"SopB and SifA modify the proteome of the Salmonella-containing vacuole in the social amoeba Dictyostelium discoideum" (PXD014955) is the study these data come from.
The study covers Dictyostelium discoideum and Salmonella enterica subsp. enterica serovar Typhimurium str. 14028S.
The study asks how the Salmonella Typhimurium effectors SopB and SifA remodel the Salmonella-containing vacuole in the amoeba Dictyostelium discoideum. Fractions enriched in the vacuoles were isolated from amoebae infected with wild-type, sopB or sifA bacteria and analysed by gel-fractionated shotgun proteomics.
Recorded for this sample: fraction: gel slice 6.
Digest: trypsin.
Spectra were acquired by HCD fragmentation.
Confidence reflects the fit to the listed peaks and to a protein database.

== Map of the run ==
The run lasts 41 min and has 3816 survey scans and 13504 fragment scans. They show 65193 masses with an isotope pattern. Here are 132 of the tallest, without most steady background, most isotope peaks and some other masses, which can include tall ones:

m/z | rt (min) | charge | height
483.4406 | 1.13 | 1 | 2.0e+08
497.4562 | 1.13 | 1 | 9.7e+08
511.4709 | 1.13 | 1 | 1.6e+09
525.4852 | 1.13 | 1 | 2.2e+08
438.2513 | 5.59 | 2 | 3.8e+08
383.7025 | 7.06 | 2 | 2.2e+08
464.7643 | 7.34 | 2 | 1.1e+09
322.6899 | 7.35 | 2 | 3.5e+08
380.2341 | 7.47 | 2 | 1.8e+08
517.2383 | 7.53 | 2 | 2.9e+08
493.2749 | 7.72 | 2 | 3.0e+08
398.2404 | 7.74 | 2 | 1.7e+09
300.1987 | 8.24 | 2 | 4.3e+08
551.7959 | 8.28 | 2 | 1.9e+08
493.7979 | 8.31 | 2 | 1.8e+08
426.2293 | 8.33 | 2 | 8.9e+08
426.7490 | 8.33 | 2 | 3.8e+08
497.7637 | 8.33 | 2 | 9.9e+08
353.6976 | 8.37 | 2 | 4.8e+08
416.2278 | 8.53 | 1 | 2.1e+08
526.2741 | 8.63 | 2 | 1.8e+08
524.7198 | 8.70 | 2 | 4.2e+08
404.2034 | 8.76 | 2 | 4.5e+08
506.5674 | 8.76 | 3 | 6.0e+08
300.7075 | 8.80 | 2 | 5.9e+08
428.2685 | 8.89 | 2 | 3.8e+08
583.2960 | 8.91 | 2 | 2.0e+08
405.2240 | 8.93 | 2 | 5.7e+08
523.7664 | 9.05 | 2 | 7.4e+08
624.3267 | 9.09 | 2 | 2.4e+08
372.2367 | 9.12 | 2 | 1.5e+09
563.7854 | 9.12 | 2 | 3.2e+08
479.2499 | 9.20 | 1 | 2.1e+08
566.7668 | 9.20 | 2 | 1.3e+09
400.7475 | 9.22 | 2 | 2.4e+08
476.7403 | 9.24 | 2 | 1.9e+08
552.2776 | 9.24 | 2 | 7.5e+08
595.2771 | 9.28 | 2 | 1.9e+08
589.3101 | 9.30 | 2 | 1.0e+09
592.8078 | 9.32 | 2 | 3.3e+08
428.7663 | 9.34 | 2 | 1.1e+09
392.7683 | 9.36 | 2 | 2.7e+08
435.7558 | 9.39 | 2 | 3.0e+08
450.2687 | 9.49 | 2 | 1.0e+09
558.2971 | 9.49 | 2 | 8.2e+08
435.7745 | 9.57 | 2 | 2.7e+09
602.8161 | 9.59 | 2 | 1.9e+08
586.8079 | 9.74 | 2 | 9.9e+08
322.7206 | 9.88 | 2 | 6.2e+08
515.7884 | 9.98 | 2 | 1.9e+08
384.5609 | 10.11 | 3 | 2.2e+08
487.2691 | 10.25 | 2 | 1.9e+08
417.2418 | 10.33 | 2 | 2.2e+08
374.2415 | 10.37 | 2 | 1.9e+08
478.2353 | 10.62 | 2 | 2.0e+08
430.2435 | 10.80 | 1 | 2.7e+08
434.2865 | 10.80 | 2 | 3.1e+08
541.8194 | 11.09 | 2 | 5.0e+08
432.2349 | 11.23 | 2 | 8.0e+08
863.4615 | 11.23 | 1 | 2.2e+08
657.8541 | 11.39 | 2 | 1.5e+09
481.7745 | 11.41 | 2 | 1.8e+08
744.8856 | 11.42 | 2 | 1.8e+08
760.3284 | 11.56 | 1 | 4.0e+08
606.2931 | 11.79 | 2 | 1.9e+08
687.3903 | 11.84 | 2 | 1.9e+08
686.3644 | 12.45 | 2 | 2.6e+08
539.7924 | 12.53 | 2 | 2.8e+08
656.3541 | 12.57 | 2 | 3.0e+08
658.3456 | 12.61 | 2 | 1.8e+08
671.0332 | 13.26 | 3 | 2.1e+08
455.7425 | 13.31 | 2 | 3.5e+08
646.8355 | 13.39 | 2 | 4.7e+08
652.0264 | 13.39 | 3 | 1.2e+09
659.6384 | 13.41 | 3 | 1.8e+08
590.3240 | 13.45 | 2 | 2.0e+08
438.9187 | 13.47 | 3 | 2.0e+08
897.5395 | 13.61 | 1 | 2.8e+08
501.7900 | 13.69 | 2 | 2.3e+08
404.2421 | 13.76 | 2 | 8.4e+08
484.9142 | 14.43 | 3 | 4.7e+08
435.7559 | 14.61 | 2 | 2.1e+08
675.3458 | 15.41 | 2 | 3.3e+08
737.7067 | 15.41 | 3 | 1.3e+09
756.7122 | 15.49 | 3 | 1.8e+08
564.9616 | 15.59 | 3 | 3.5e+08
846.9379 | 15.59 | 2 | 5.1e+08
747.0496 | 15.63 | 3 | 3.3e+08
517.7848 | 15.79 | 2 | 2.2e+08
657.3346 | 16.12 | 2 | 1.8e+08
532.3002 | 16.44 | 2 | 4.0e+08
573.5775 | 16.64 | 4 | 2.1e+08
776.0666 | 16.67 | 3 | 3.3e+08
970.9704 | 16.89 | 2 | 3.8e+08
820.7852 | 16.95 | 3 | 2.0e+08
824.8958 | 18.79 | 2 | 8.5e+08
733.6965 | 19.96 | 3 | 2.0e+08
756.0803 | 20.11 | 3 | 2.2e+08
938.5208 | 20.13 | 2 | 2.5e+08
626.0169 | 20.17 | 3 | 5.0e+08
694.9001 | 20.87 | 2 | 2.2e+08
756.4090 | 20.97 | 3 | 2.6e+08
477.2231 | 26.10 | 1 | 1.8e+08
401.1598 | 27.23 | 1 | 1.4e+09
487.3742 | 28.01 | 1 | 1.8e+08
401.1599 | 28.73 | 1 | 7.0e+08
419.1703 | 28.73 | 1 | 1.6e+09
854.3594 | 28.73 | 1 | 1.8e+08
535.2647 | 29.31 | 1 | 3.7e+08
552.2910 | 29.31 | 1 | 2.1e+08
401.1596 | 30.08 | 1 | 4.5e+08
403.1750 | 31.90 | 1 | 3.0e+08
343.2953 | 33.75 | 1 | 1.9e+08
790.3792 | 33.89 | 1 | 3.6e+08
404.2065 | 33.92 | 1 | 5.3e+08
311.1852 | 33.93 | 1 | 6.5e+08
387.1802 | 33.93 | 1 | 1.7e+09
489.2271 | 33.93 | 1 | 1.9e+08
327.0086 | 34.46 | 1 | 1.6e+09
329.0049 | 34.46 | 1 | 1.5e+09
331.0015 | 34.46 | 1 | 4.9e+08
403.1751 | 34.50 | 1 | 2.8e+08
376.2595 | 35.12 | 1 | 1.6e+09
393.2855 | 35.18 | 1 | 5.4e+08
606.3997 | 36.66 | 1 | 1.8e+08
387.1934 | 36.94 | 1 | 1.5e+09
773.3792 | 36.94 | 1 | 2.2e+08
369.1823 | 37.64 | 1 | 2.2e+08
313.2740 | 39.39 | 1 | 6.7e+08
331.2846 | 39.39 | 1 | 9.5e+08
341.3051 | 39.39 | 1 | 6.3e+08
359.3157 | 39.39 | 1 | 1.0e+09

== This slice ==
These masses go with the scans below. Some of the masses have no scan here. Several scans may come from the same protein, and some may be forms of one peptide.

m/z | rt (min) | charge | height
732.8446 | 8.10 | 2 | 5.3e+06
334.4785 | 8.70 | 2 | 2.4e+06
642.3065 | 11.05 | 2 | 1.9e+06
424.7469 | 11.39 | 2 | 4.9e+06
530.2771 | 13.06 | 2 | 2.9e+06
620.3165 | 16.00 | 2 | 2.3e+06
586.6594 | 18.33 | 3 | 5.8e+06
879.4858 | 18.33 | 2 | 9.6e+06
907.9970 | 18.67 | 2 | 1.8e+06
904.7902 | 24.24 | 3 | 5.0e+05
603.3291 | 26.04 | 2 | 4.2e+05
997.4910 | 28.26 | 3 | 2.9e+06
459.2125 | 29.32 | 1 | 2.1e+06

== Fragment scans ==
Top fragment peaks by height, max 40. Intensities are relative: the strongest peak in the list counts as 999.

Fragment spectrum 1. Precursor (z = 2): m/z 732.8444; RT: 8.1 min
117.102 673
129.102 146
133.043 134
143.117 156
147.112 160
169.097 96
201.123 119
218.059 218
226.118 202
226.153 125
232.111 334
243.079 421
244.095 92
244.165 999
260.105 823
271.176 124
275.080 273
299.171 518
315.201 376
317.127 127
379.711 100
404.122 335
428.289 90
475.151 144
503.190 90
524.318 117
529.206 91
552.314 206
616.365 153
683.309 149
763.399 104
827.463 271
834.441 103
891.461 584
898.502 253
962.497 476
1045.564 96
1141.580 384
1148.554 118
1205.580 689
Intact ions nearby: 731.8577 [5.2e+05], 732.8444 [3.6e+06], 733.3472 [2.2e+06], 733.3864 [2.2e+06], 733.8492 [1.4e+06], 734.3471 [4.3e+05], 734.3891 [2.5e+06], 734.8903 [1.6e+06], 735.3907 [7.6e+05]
Match: VC[Carbamidomethyl]GGEAGAM[Oxidation]STLAPK
Certainty: very strong
Source protein: Large ribosomal subunit protein uL11 (rpl12, Q54J50)
Identified fragments: y1-H2O 129.102 | imm C(cam) 133.043 | y1 147.112 | int(AP) 169.097 | int(C[Carbamidomethyl]G) 218.059 | y2-H2O 226.153 | a2 232.111 | y2 244.165 | b2 260.105 | int(C[Carbamidomethyl]GG) 275.080 | y3 315.201 | b3 317.127 | int(C[Carbamidomethyl]GGE) 404.122 | y4 428.289 | b5 503.190 | y6 616.365 | y14^2 683.309 | y7 763.399 | y9-CH4SO 827.463 | y8 834.441 | y9 891.461 | y10-CH4SO 898.502 | y10 962.497 | y13-CH4SO 1141.580 | y12 1148.554 | y13 1205.580

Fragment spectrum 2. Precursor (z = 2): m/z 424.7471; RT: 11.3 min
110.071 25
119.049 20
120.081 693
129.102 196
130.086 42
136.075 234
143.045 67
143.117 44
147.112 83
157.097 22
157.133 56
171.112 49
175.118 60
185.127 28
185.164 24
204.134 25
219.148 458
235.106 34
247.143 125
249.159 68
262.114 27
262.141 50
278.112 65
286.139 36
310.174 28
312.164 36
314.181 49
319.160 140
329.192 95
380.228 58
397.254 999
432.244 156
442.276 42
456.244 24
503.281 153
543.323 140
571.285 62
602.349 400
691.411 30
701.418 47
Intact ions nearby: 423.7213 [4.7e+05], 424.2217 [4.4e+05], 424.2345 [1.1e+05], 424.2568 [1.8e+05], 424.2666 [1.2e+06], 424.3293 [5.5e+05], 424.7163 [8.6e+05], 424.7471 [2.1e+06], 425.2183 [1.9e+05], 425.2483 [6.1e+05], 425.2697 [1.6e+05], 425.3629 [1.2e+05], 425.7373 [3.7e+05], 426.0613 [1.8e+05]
Match: FVVALGDK
Certainty: very strong
Source protein: 26S proteasome regulatory subunit 7 (psmC2, Q86JA1)
Identified fragments: imm F 120.081 | y1-H2O 129.102 | y1-NH3 130.086 | int(VA-CO) 143.117 | y1 147.112 | int(AL-CO) 157.133 | int(VA) 171.112 | int(AL) 185.127 | a2 219.148 | b2 247.143 | y2 262.141 | int(LGD) 286.139 | y3 319.160 | y4 432.244 | y5 503.281 | y6 602.349 | y7 701.418

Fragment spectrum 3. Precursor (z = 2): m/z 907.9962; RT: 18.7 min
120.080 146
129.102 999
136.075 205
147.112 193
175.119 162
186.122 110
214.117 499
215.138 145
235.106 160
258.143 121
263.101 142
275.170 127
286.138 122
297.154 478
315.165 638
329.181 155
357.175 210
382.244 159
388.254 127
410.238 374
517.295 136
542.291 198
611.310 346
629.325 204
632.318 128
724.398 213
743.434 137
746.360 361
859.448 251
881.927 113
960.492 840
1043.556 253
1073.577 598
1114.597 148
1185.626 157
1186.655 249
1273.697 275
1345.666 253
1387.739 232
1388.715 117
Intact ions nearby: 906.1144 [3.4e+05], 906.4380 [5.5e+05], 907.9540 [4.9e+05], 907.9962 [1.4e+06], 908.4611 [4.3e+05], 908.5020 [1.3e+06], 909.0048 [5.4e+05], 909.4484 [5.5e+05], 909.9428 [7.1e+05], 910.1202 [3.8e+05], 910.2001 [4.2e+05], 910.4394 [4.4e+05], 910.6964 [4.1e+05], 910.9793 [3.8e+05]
Match: [Carbamidomethyl]-VGTLNSLITLNDELQK
Certainty: moderate
Source protein: V-type proton ATPase subunit C (vatC, P54648), if the peptide is right
Identified fragments: a1 129.102 | y1 147.112 | a2 186.122 | b2 214.117 | int(TL) 215.138 | y2-NH3 258.143 | y2 275.170 | b3-H2O 297.154 | b3 315.165 | int(TLN) 329.181 | y3 388.254 | b4-H2O 410.238 | y4 517.295 | b5 542.291 | b6-H2O 611.310 | b6 629.325 | y5 632.318 | b7-H2O 724.398 | y6 746.360 | y7 859.448 | y8 960.492 | y9 1073.577 | y10 1186.655 | y11 1273.697 | y12 1387.739

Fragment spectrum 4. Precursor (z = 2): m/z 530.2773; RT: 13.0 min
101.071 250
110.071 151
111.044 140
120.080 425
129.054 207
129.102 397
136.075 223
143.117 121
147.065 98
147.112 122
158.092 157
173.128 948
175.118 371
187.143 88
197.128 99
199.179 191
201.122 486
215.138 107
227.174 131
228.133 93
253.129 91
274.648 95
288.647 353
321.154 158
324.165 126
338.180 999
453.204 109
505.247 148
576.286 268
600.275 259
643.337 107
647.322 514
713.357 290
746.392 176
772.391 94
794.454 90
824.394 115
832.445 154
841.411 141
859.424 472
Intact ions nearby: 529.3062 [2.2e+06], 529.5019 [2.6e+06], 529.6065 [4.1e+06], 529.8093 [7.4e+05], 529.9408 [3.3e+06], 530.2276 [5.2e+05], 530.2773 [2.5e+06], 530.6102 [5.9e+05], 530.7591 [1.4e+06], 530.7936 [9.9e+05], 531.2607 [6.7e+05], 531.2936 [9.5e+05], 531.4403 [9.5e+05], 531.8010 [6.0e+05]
Match: SLSSSFLYR
Certainty: moderate
Source protein: t-SNARE coiled-coil homology domain-containing protein (DDB_G0276515, Q551H6), if the peptide is right
Identified fragments: imm F 120.080 | imm Y 136.075 | y1-NH3 158.092 | a2 173.128 | y1 175.118 | b2 201.122 | y2-NH3 321.154 | y2 338.180 | y6 772.391 | y7-H2O 841.411 | y7 859.424

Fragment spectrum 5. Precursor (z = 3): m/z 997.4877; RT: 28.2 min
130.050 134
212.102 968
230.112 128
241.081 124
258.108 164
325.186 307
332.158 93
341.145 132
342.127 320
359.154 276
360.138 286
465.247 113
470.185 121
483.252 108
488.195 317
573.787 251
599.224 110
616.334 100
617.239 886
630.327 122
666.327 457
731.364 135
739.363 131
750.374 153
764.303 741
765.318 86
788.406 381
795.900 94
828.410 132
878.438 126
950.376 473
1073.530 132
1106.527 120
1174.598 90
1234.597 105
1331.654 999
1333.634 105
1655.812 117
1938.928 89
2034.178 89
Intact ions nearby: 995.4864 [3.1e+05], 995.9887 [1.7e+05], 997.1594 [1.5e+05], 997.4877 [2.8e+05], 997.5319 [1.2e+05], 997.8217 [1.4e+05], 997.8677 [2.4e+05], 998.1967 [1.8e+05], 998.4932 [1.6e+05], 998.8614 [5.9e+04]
Match: no confident match

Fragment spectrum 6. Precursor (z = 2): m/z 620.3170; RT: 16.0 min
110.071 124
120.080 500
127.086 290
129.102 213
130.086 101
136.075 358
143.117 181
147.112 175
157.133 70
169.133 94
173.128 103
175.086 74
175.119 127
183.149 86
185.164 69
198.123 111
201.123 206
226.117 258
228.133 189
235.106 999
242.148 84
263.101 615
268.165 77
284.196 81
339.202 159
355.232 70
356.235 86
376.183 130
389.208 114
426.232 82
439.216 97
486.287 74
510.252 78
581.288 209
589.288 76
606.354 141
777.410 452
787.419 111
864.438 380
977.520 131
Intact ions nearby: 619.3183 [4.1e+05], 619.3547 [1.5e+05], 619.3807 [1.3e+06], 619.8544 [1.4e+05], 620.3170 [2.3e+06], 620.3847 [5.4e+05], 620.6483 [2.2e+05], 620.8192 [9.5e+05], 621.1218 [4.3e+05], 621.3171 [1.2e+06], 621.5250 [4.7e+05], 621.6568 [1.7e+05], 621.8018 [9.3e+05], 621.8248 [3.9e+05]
Match: DFLSPVAAYEK
Certainty: very strong
Source protein: Homogentisate 1,2-dioxygenase (hgd, Q54QI4)
Identified fragments: imm F 120.080 | y1-H2O 129.102 | y1-NH3 130.086 | imm Y 136.075 | y1 147.112 | int(LS-CO) 173.128 | int(LS) 201.123 | a2 235.106 | int(VAA) 242.148 | b2 263.101 | int(PVA) 268.165 | int(PVAA) 339.202 | b3 376.183 | y7^2 389.208 | y3 439.216 | y4 510.252 | y5 581.288 | y7 777.410 | y8 864.438 | y9 977.520

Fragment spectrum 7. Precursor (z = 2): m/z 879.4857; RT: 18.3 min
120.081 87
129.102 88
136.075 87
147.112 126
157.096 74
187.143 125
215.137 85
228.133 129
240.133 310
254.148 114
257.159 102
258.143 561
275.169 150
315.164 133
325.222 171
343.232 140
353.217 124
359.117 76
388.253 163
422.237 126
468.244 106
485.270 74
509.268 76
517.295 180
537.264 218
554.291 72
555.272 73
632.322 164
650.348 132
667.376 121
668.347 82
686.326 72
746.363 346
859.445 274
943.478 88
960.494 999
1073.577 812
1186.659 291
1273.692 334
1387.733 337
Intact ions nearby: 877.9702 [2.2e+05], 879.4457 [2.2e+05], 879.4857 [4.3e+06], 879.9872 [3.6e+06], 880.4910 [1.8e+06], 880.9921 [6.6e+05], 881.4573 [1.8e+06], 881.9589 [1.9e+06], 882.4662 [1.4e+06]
Match: VGTLNSLITLNDELQK
Certainty: very strong
Source protein: V-type proton ATPase subunit C (vatC, P54648)
Identified fragments: a2 129.102 | y1 147.112 | b2 157.096 | int(TL-CO) 187.143 | int(TL) 215.137 | int(LN) 228.133 | b3-H2O 240.133 | y2-H2O 257.159 | b3 258.143 | y2 275.169 | int(LNS) 315.164 | b4-H2O 353.217 | int(NDE) 359.117 | y3 388.253 | b5-NH3 468.244 | b5 485.270 | y4 517.295 | b6-H2O 554.291 | b6-NH3 555.272 | y5 632.322 | b7-H2O 667.376 | y6 746.363 | y7 859.445 | y8 960.494 | y9 1073.577 | y10 1186.659 | y11 1273.692 | y12 1387.733

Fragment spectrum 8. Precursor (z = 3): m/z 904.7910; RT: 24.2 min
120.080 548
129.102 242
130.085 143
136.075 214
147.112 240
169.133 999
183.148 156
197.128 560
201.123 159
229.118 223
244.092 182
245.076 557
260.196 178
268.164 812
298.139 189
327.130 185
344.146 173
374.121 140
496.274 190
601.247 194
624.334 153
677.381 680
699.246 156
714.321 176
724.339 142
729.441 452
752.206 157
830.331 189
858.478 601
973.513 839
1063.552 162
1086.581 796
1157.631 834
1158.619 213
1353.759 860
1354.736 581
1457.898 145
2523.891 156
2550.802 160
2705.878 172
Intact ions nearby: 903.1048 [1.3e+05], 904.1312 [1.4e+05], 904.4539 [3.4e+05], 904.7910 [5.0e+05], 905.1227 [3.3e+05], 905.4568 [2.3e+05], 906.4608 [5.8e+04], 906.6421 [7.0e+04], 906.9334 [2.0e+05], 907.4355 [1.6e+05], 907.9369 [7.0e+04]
Match: EDVEDELLNETAPVALDEGDIALLK picked at isotope +1
Certainty: strong
Source protein: 26S proteasome regulatory subunit 7 (psmC2, Q86JA1)
Identified fragments: y1-H2O 129.102 | y1-NH3 130.085 | y1 147.112 | int(PV-CO) 169.133 | int(PV) 197.128 | int(VE-CO) 201.123 | int(VE) 229.118 | int(NE) 244.092 | b2 245.076 | y2 260.196 | int(APV) 268.164 | b3 344.146 | int(PVALD) 496.274 | y13^2 677.381 | b6-H2O 699.246 | y7 729.441 | b7 830.331 | y8 858.478 | y9 973.513 | y10 1086.581 | y11 1157.631 | y13 1353.759

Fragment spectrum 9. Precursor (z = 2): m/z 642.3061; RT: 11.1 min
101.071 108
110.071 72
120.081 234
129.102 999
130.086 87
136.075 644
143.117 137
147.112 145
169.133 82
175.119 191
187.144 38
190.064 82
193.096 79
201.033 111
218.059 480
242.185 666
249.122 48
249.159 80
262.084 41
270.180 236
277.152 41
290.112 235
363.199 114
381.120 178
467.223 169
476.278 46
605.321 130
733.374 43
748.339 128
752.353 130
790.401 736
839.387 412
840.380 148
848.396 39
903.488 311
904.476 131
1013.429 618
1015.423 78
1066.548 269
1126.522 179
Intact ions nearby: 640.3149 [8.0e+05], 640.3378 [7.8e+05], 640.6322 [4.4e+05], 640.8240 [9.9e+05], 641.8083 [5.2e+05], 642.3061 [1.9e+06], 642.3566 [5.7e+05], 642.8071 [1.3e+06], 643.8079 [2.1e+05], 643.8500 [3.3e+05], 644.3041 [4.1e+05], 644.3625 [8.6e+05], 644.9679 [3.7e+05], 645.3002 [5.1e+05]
Match: GC[Carbamidomethyl]YLGQELTSR
Certainty: very strong
Source protein: Iron-sulfur cluster assembly factor IBA57 homolog, mitochondrial (caf17, Q54NS1)
Identified fragments: imm Q 101.071 | imm Y 136.075 | y1 175.119 | a2 190.064 | b2 218.059 | y3 363.199 | b3 381.120 | y4 476.278 | y5 605.321 | y6 733.374 | y7 790.401 | y8 903.488 | y9 1066.548

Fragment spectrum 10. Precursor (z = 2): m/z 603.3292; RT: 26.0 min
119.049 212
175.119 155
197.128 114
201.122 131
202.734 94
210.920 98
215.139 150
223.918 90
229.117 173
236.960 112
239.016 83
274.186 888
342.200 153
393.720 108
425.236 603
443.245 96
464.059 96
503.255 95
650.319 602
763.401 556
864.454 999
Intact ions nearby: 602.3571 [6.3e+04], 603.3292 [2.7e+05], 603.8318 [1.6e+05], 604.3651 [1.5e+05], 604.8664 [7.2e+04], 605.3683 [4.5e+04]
Match: [Formyl]-SLLTLFNDVR
Certainty: strong
Source protein: BTB domain-containing protein (DDB_G0277011, Q550W4)
Identified fragments: y1 175.119 | int(LT-H2O) 197.128 | a2 201.122 | int(LT) 215.139 | b2 229.117 | y2 274.186 | b3 342.200 | b4-H2O 425.236 | b4 443.245 | y4 503.255 | y5 650.319 | y6 763.401 | y7 864.454

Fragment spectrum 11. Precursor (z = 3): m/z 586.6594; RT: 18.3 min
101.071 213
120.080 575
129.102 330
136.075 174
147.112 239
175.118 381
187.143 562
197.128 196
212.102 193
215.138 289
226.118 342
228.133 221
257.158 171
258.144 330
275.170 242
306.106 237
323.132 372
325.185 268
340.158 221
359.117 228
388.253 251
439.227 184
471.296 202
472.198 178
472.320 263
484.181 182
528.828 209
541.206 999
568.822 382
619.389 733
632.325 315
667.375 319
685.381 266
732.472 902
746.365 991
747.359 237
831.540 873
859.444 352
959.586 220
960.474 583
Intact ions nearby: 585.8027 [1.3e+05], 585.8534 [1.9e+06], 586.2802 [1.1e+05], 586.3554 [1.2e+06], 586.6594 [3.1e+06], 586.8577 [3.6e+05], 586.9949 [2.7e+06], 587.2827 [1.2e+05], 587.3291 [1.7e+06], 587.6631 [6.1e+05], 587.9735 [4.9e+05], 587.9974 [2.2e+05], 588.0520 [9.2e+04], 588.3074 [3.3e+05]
Same neutral mass as scan 7, in a different charge state and at about the same time. Recurring here: scan 7's b3, y1, y2, y3, y5, y6 and y7.
Match: VGTLNSLITLNDELQK
Certainty: very strong
Source protein: V-type proton ATPase subunit C (vatC, P54648)
Identified fragments: imm Q 101.071 | a2 129.102 | y1 147.112 | y2-H2O 257.158 | b3 258.144 | y2 275.170 | int(NDE) 359.117 | y3 388.253 | int(LNDE) 472.198 | y5 632.325 | b7-H2O 667.375 | b7 685.381 | y6 746.365 | y7 859.444

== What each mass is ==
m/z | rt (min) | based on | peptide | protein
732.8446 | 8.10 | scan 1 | VC[Carbamidomethyl]GGEAGAM[Oxidation]STLAPK | rpl12
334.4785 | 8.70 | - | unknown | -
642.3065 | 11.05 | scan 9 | GC[Carbamidomethyl]YLGQELTSR | caf17
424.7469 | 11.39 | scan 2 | FVVALGDK | psmC2
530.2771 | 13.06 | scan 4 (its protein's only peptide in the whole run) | SLSSSFLYR (uncertain) | t-SNARE coiled-coil homology domain-containing protein (Q551H6), if the peptide is right (rests on one peptide)
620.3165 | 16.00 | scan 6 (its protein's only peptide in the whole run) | DFLSPVAAYEK | hgd (rests on one peptide)
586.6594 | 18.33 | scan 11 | VGTLNSLITLNDELQK | vatC
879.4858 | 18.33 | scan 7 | VGTLNSLITLNDELQK | vatC
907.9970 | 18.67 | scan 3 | [Carbamidomethyl]-VGTLNSLITLNDELQK (uncertain) | vatC, if the peptide is right
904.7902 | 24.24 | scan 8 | EDVEDELLNETAPVALDEGDIALLK picked at isotope +1 | psmC2
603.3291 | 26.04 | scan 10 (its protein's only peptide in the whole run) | [Formyl]-SLLTLFNDVR | BTB domain-containing protein (Q550W4) (rests on one peptide)
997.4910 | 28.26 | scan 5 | unknown | -
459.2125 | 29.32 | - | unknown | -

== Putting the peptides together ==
- Scans 2 and 8: 2 peptides of 26S proteasome regulatory subunit 7 (psmC2, Q86JA1). These scans cover residues 5-29 and 116-123 of its 428 residues.